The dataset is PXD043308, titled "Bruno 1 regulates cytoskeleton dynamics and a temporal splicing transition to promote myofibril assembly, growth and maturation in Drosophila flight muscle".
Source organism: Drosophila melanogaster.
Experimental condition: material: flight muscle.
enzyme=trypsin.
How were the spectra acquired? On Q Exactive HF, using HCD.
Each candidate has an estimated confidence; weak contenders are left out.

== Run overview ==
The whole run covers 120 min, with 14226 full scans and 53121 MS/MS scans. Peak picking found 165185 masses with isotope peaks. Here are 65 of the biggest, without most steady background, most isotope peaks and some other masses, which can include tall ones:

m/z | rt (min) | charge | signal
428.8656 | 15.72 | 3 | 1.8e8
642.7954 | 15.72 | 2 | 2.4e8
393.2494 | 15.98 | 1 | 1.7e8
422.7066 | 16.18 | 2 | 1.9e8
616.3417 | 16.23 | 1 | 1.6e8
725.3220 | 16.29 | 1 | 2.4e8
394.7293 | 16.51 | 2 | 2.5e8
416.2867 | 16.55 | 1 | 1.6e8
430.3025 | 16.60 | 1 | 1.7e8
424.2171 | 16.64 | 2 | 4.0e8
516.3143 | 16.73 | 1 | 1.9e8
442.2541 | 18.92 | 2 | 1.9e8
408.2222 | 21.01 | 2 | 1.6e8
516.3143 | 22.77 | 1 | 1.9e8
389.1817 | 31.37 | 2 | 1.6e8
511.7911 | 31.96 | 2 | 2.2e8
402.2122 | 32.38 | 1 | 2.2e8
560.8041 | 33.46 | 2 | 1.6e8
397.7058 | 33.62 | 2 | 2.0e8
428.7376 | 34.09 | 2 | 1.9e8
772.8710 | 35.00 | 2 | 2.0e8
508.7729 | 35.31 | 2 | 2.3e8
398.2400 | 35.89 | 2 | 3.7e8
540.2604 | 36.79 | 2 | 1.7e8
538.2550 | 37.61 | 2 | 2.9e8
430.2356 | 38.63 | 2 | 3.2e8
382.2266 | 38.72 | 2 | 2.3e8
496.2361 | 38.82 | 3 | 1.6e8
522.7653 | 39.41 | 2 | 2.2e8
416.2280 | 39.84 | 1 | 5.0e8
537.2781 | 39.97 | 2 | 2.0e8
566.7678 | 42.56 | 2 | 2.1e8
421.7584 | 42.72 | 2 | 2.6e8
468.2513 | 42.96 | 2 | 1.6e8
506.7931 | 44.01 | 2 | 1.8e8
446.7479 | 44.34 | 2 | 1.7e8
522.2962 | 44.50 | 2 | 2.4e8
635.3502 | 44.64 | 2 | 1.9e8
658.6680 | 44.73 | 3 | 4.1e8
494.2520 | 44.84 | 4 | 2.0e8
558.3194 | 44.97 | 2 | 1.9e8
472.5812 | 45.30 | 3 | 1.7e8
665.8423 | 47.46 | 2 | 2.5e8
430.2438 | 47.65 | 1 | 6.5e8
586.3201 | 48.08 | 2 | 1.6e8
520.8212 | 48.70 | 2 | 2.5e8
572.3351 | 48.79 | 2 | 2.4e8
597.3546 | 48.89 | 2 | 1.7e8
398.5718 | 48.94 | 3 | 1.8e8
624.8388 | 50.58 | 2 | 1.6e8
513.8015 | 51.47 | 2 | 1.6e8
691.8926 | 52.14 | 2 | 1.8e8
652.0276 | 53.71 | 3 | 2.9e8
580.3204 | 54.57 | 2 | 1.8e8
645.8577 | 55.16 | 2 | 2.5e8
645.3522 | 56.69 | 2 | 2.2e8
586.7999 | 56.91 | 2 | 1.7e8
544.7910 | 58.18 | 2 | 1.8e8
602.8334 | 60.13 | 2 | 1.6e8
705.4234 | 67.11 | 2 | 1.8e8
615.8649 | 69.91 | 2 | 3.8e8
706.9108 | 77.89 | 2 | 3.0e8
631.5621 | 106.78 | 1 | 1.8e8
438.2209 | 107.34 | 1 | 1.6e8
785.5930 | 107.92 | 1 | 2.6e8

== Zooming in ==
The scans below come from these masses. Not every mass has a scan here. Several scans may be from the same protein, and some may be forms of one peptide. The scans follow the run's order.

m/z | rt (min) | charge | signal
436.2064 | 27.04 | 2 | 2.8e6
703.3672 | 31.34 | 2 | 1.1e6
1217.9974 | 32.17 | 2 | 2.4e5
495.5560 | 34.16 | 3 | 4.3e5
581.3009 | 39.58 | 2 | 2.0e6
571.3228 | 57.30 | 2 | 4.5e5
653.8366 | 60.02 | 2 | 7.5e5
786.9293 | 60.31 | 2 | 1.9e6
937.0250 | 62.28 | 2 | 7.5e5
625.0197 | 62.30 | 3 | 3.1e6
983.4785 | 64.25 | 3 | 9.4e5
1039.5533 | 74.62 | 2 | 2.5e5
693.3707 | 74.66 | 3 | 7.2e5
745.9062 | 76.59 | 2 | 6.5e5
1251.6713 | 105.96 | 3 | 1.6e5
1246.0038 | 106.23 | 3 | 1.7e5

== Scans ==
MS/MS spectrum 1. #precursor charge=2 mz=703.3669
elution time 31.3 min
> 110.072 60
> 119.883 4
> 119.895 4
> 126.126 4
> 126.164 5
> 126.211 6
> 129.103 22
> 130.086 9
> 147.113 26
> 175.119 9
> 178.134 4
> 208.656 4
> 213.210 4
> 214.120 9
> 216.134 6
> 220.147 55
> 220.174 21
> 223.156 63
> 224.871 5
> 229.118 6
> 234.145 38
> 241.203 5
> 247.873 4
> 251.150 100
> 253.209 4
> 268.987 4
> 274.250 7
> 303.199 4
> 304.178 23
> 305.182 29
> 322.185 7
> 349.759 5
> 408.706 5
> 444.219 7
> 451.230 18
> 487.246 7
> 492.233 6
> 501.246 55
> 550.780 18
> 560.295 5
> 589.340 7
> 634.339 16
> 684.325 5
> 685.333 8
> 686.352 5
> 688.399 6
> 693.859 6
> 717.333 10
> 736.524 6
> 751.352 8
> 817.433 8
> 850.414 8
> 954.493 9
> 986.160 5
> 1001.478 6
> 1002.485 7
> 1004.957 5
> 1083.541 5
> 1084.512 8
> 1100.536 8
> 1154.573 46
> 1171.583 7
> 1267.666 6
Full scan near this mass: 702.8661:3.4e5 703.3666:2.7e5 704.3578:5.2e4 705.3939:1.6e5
Putative IDs: {"HLAEHEVANVASK selected as M+1": "99%"}
Source protein: Putative fatty acyl-CoA reductase CG8306 (CG8306, Q960W6)
Interpreted peaks:
147.11: y1
234.15: y2
305.18: y3
589.34: y6
688.40: y7
817.43: y8
954.49: y9
1083.54: y10
1154.57: y11
1267.67: y12
634.34: y12^2+
251.15: b2
322.19: b3
451.23: b4
717.33: b6
408.71: b7^2+
444.22: b8^2+
1001.48: b9
501.25: b9^2+
1100.54: b10
550.78: b10^2+
1171.58: b11
129.10: y1-H2O
130.09: y1-NH3
216.13: y2-H2O
304.18: b3-H2O
492.23: b9-H2O^2+
223.16: a2
693.86: prec-H2O^2+
214.12: int(NV)
229.12: int(EV)
110.07: imm(H)
1002.49: b9 isotope

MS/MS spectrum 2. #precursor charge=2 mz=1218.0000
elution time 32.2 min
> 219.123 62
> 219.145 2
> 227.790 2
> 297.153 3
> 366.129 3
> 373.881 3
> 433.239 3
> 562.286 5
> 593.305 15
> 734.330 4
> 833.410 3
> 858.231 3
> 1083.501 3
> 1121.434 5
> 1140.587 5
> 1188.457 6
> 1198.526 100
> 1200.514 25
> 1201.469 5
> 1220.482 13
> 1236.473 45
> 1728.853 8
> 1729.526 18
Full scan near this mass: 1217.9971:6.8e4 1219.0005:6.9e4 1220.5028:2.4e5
Putative IDs: none found

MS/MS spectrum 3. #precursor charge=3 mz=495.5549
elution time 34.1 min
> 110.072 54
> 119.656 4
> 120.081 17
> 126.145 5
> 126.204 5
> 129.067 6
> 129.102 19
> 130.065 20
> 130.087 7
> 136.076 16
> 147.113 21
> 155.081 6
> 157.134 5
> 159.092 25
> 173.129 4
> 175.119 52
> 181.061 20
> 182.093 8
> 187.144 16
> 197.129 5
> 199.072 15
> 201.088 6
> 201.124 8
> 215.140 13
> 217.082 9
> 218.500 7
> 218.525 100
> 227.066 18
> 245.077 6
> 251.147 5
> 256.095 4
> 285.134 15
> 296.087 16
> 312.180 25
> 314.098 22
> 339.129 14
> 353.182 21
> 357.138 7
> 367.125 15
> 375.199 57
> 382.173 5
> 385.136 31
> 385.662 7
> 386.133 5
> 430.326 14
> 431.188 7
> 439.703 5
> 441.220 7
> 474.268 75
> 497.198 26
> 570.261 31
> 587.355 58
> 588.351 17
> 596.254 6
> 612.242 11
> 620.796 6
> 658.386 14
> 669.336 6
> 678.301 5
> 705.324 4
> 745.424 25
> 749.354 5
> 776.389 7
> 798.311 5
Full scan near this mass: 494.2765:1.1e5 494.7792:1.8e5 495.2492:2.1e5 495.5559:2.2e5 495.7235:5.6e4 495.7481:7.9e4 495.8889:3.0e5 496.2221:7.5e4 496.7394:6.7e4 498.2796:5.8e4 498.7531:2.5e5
Putative IDs: {"EDNDRWVEEHR": "99%"}
Source protein: Protein SEC13 homolog (Sec13, Q9V3J4)
Interpreted peaks:
175.12: y1
312.18: y2
441.22: y3
570.26: y4
669.34: y5
620.80: y9^2+
678.30: y10^2+
245.08: b2
227.07: b2-H2O
612.24: b5-H2O
798.31: b6-H2O
217.08: a2
110.07: imm(H)
159.09: imm(W)
Likely also present: EDSALVAER [z=2] - y3 375.20, y4 474.27, y5 587.36, y6 658.39, y7 745.42

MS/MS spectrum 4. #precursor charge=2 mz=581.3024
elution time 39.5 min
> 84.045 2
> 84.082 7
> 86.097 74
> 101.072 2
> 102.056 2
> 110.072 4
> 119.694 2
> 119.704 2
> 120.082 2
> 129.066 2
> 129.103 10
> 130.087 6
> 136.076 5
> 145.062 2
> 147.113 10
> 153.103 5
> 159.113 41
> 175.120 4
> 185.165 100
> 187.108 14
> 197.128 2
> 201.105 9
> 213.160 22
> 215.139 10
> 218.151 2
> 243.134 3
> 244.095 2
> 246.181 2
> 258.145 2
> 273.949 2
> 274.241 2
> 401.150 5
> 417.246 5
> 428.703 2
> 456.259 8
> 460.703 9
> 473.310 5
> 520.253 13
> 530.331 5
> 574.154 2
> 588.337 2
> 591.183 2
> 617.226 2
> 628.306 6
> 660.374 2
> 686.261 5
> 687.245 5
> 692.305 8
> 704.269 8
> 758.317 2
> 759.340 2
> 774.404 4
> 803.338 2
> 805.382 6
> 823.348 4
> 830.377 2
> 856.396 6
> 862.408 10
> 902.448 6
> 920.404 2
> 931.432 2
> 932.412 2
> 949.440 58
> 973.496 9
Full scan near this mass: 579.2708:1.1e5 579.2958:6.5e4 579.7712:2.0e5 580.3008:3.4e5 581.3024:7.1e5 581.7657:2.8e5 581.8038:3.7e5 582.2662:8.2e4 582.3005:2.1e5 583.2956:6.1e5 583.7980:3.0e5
Putative IDs: {"LVSGGC[+57.0215]DNLVK": "99%"}
Source protein: Protein SEC13 homolog (Sec13, Q9V3J4)
Interpreted peaks:
147.11: y1
246.18: y2
473.31: y4
588.34: y5
805.38: y7
862.41: y8
949.44: y9
213.16: b2
803.34: b8
129.10: y1-H2O
130.09: y1-NH3
931.43: y9-H2O
932.41: y9-NH3
185.17: a2
145.06: int(SG)
159.11: int(VS-CO)
187.11: int(VS)
84.08: imm(K-NH3)
86.10: imm(L/I)

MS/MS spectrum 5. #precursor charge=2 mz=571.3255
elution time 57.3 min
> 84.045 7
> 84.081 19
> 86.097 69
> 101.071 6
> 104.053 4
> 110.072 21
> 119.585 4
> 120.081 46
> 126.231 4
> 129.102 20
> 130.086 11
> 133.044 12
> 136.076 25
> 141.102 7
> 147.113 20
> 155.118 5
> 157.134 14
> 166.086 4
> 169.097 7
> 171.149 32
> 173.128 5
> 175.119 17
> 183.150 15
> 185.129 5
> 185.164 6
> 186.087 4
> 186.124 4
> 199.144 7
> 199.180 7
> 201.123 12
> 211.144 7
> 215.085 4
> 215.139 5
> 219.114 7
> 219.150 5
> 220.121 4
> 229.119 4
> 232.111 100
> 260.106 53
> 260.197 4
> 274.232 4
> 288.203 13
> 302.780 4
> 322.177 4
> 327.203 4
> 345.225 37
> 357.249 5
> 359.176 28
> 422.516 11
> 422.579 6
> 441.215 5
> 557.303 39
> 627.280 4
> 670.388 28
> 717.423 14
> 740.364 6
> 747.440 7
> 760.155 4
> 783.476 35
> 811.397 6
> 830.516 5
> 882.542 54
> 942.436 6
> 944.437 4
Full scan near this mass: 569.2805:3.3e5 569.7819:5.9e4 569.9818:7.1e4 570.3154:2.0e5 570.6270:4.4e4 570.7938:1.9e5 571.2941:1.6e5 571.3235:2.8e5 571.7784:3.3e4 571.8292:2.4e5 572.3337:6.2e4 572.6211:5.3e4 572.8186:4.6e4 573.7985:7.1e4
Putative IDs: {"C[+57.0215]VVILPDGIR": "99%"}
Source protein: Cystathionine beta-synthase (Cbs, Q9VRD9)
Interpreted peaks:
175.12: y1
288.20: y2
345.23: y3
557.30: y5
670.39: y6
783.48: y7
882.54: y8
260.11: b2
359.18: b3
133.04: a1
232.11: a2
183.15: int(LP-CO)
211.14: int(LP)
86.10: imm(L/I)
Likely also present: VVMALGEYMK [z=2] - y1 147.11, b2 199.14, y3 441.22, y5 627.28, y6 740.36, y7 811.40

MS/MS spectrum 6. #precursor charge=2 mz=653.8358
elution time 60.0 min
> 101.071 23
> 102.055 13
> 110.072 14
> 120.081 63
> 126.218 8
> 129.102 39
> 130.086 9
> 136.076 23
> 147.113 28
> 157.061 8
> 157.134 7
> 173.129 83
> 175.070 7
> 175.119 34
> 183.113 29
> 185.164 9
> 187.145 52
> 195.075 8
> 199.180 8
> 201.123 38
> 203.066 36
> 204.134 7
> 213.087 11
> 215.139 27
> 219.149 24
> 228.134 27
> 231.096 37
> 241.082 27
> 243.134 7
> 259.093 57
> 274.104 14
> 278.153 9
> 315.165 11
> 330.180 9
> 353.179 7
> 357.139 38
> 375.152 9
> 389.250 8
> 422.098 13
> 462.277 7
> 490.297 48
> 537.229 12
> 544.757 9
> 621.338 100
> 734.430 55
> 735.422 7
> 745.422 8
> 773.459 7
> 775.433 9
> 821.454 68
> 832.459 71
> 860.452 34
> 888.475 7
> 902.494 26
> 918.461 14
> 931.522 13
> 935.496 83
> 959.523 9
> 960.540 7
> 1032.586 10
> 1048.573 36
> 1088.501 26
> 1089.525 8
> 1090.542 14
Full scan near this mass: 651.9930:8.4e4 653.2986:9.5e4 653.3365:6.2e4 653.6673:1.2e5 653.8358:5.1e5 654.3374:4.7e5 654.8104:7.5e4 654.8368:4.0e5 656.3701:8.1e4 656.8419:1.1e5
Putative IDs: {"SDATVGEAIALMK selected as M+1": "90%"}
Source protein: Cystathionine beta-synthase (Cbs, Q9VRD9)
Interpreted peaks:
147.11: y1
278.15: y2
462.28: y4
775.43: y7
832.46: y8
931.52: y9
1032.59: y10
203.07: b2
274.10: b3
375.15: b4
129.10: y1-H2O
130.09: y1-NH3
357.14: b4-H2O
175.07: a2
102.06: imm(E)

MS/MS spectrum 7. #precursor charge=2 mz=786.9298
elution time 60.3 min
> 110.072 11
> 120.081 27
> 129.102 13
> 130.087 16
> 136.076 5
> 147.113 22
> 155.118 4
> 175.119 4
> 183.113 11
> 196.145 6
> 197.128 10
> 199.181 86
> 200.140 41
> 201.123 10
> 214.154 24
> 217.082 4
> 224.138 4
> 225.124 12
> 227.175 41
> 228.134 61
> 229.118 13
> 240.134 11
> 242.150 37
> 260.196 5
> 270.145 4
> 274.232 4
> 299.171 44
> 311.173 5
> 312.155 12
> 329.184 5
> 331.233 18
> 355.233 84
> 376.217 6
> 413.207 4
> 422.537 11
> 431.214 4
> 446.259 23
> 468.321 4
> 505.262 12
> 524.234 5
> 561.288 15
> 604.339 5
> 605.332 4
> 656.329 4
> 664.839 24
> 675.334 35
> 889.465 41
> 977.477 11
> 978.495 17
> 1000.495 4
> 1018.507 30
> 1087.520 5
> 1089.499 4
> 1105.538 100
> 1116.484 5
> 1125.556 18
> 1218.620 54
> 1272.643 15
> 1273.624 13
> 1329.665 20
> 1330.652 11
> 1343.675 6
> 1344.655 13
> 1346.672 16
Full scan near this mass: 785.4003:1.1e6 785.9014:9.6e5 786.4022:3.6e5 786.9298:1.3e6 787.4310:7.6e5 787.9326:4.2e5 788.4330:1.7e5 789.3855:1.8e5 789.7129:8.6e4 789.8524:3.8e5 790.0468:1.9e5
Putative IDs: {"IIQLSETLNDDALK": "99%"}
Source protein: Putative fatty acyl-CoA reductase CG8306 (CG8306, Q960W6)
Interpreted peaks:
147.11: y1
260.20: y2
331.23: y3
446.26: y4
561.29: y5
675.33: y6
889.47: y8
1018.51: y9
1105.54: y10
1218.62: y11
1346.67: y12
227.18: b2
355.23: b3
468.32: b4
129.10: y1-H2O
130.09: y1-NH3
1000.50: y9-H2O
1087.52: y10-H2O
1329.67: y12-NH3
664.84: y12-H2O^2+
199.18: a2
183.11: int(LS-H2O)
200.14: int(LN-CO)
201.12: int(LS)
214.15: int(IQ-CO)
217.08: int(SE)
228.13: int(LN)
242.15: int(IQ)
311.17: int(QLS-H2O)
329.18: int(QLS)
431.21: int(LSET)

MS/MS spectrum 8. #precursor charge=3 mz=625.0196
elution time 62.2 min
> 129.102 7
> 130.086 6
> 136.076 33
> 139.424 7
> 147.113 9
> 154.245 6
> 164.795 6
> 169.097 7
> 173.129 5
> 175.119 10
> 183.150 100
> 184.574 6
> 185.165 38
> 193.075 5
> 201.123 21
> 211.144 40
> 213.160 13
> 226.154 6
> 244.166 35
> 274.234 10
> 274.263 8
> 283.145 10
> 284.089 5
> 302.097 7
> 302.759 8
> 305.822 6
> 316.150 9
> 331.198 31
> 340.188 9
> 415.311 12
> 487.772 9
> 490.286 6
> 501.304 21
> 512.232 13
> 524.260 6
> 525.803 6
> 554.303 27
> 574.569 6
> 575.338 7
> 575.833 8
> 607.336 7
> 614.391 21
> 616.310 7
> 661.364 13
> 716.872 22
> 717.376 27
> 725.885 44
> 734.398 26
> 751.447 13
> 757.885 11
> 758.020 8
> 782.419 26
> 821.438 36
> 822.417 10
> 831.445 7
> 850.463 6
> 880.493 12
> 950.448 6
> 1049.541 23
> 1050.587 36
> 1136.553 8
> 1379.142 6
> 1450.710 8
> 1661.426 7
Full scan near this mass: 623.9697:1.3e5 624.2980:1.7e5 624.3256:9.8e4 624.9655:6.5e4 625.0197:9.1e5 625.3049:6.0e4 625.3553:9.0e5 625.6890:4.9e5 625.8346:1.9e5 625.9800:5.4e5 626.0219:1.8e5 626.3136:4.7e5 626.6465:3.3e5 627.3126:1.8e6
Putative IDs: {"IVPIEGDVGLEHLGISPK": "99%"}
Source protein: Putative fatty acyl-CoA reductase CG8306 (CG8306, Q960W6)
Interpreted peaks:
147.11: y1
244.17: y2
331.20: y3
501.30: y5
614.39: y6
751.45: y7
1050.59: y10
525.80: y10^2+
575.34: y11^2+
661.36: y13^2+
725.89: y14^2+
782.42: y15^2+
554.30: y16^3+
213.16: b2
880.49: b9
129.10: y1-H2O
130.09: y1-NH3
226.15: y2-H2O
716.87: y14-H2O^2+
717.38: y14-NH3^2+
185.17: a2
284.09: int(EGD-H2O)
302.10: int(EGD)
340.19: int(PIE)
512.23: int(PIEGD)

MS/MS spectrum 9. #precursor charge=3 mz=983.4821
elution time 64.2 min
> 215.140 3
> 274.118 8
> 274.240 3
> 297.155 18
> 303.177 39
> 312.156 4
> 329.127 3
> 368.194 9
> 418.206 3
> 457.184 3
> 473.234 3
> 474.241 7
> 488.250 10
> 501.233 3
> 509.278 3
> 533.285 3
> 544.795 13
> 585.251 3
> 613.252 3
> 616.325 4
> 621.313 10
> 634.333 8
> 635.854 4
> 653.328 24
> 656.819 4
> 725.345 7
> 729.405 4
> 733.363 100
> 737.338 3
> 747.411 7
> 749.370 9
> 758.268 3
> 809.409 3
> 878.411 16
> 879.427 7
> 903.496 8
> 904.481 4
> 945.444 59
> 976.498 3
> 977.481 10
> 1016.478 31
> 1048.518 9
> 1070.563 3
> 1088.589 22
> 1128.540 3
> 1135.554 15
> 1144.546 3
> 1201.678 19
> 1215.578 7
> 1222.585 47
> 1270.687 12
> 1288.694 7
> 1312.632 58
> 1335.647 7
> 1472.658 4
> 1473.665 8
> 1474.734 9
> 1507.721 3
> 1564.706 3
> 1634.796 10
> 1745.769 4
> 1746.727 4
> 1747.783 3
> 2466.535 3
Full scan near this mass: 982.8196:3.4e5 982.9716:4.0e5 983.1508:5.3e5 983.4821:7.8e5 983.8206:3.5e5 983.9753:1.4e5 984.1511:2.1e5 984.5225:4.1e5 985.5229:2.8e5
Putative IDs: {"IPNAHTIGVNAISWC[+57.0215]PAQAPDPAFDQR selected as M+2": "99%"}
Source protein: Protein SEC13 homolog (Sec13, Q9V3J4)
Interpreted peaks:
303.18: y2
418.21: y3
733.36: y6
945.44: y8
473.23: y8^2+
1016.48: y9
1144.55: y10
1215.58: y11
1312.63: y12
656.82: y12^2+
1472.66: y13
1745.77: y15
533.29: b5
634.33: b6
747.41: b7
903.50: b9
509.28: b10^2+
1088.59: b11
544.80: b11^2+
1201.68: b12
1288.69: b13
1634.80: b15
616.33: b6-H2O
729.41: b7-H2O
1070.56: b11-H2O
1270.69: b13-H2O
635.85: b13-H2O^2+
809.41: b15-NH3^2+
215.14: int(TI)
274.12: int(SW)
297.16: int(PAQ)
329.13: int(C[+57.0215]PA)
368.19: int(PAQA)
457.18: int(C[+57.0215]PAQ)
1473.67: y13 isotope

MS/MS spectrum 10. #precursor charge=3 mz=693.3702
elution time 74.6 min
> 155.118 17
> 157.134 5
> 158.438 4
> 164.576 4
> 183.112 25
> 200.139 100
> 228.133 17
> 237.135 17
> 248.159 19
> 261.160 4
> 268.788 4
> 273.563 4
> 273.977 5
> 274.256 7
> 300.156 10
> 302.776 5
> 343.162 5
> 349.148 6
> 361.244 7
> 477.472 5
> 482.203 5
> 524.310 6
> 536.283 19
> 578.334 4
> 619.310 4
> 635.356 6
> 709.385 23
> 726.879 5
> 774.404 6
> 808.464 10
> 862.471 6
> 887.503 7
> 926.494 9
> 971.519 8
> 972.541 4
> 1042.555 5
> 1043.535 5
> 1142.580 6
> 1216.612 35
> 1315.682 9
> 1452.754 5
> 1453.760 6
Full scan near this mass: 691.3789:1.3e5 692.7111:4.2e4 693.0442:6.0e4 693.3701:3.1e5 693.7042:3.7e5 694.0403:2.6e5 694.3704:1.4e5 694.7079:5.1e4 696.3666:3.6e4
Putative IDs: {"NLDALVHVSSAYVNAYLTK": "99%"}
Source protein: Putative fatty acyl-CoA reductase CG8306 (CG8306, Q960W6)
Interpreted peaks:
248.16: y2
361.24: y3
524.31: y4
709.39: y6
808.46: y7
971.52: y8
1042.56: y9
1216.61: y11
1315.68: y12
1452.75: y13
726.88: y13^2+
228.13: b2
343.16: b3
862.47: b8
200.14: a2
237.14: int(VH)
300.16: int(LDA)
349.15: int(NAY)
1453.76: y13 isotope

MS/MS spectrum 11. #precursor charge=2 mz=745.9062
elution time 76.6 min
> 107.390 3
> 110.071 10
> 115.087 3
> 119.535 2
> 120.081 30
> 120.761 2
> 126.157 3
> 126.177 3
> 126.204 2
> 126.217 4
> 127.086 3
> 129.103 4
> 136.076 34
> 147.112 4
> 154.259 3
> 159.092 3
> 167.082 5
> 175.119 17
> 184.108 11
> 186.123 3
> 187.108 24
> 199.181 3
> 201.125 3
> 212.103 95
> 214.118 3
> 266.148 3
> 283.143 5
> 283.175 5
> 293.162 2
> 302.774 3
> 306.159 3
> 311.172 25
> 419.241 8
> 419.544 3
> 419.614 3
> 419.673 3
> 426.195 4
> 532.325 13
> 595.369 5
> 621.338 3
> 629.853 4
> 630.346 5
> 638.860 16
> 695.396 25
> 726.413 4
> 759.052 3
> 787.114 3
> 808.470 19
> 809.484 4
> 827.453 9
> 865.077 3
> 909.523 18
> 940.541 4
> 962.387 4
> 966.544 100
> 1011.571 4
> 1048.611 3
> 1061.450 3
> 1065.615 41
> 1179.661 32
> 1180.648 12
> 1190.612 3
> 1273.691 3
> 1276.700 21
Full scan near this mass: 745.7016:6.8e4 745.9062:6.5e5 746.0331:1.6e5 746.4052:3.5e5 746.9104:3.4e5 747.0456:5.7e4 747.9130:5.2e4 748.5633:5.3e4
Putative IDs: {"DVPNVGTLYLLMR": "99%"}
Source protein: Putative fatty acyl-CoA reductase CG8306 (CG8306, Q960W6)
Interpreted peaks:
175.12: y1
306.16: y2
419.24: y3
532.33: y4
695.40: y5
808.47: y6
909.52: y7
966.54: y8
1065.62: y9
1179.66: y10
1276.70: y11
638.86: y11^2+
426.20: b4
629.85: y11-H2O^2+
630.35: y11-NH3^2+
187.11: a2
184.11: int(PN-CO)
186.12: int(NV-CO)
212.10: int(PN)
214.12: int(NV)
311.17: int(VPN)
136.08: imm(Y)

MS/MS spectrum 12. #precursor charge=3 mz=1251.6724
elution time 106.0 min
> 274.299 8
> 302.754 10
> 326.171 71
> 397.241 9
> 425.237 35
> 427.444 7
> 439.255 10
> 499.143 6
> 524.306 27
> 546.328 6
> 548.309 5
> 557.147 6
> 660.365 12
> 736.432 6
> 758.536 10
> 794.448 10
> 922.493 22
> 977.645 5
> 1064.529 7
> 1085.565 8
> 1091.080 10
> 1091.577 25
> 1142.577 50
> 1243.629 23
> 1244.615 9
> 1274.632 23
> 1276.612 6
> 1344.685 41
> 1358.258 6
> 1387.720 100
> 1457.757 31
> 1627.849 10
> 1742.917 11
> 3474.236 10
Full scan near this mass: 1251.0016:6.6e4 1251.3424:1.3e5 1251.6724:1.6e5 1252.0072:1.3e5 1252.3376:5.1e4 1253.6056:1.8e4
Putative IDs: {"LPLDPSIIM[+15.9949]DYIPIDVVVNGIITTGYYVNSLQAK selected as M+2": "60%", "LPLDPSIIM[+15.9949]DYIPIDVVVN[+0.9840]GIITTGYYVNSLQAK selected as M+1": "30%"}
The 1 Da shift has two readings: isotope or deamidation.
Source protein: Putative fatty acyl-CoA reductase CG8306 (CG8306, Q960W6)
Interpreted peaks under the best match:
546.33: y5
660.37: y6
922.49: y8
1085.57: y9
1142.58: y10
1243.63: y11
1344.69: y12
1457.76: y13
1627.85: y15
439.26: b4
736.43: b7
1274.63: b11
1387.72: b12
326.17: int(PLD)
425.24: int(PIDV)
524.31: int(PIDVV)

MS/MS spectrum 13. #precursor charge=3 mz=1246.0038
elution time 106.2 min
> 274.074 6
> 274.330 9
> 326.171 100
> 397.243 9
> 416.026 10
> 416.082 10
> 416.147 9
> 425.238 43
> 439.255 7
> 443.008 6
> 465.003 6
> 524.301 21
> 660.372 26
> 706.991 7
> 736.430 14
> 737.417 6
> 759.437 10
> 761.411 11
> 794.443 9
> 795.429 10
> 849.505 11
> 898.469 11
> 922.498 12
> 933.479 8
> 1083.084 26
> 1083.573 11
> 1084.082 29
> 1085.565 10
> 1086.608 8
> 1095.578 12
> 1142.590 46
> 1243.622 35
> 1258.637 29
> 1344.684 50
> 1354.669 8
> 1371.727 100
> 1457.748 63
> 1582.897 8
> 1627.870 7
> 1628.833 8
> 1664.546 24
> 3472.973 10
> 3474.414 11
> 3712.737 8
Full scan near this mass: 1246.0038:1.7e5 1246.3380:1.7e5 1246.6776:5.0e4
Putative IDs: {"LPLDPSIIMDYIPIDVVVNGIITTGYYVNSLQAK selected as M+1": "75%", "LPLDPSIIMDYIPIDVVVN[+0.9840]GIITTGYYVNSLQAK": "15%"}
The 1 Da shift has two readings: isotope or deamidation.
Source protein: Putative fatty acyl-CoA reductase CG8306 (CG8306, Q960W6)
Interpreted peaks under the best match:
660.37: y6
759.44: y7
922.50: y8
1085.57: y9
1142.59: y10
1243.62: y11
1344.68: y12
1457.75: y13
1627.87: y15
439.26: b4
736.43: b7
849.51: b8
1095.58: b10
1258.64: b11
1371.73: b12
326.17: int(PLD)
425.24: int(PIDV)

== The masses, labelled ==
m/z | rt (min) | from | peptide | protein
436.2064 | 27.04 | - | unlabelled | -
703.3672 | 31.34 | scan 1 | HLAEHEVANVASK selected as M+1 | CG8306
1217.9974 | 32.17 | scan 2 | unlabelled | -
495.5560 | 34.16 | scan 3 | EDNDRWVEEHR | Sec13
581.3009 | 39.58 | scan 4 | LVSGGC[+57.0215]DNLVK | Sec13
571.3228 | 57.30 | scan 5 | C[+57.0215]VVILPDGIR | Cbs
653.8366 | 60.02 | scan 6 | SDATVGEAIALMK selected as M+1 | Cbs
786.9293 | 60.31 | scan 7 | IIQLSETLNDDALK | CG8306
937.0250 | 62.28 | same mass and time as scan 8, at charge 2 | IVPIEGDVGLEHLGISPK | CG8306
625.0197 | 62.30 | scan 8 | IVPIEGDVGLEHLGISPK | CG8306
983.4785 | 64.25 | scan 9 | IPNAHTIGVNAISWC[+57.0215]PAQAPDPAFDQR selected as M+2 | Sec13
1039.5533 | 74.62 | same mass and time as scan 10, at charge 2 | NLDALVHVSSAYVNAYLTK | CG8306
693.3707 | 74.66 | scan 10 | NLDALVHVSSAYVNAYLTK | CG8306
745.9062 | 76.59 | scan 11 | DVPNVGTLYLLMR | CG8306
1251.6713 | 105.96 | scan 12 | LPLDPSIIM[+15.9949]DYIPIDVVVNGIITTGYYVNSLQAK selected as M+2 (uncertain) | CG8306
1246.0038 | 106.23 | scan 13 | LPLDPSIIMDYIPIDVVVNGIITTGYYVNSLQAK selected as M+1 (uncertain) | CG8306

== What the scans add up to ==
- Scans 1, 7, 8, 10, 11, 12 and 13: 6 peptides of Putative fatty acyl-CoA reductase CG8306 (CG8306, Q960W6). These scans cover residues 35-47, 82-99, 147-165, 180-193, 212-224 and 268-301 of its 516 residues.
- Scans 3, 4 and 9: 3 peptides of Protein SEC13 homolog (Sec13, Q9V3J4). These scans cover residues 146-172, 183-193 and 197-207 of its 356 residues.
- Scans 5 and 6: 2 peptides of Cystathionine beta-synthase (Cbs, Q9VRD9). These scans cover residues 339-348 and 395-407 of its 522 residues.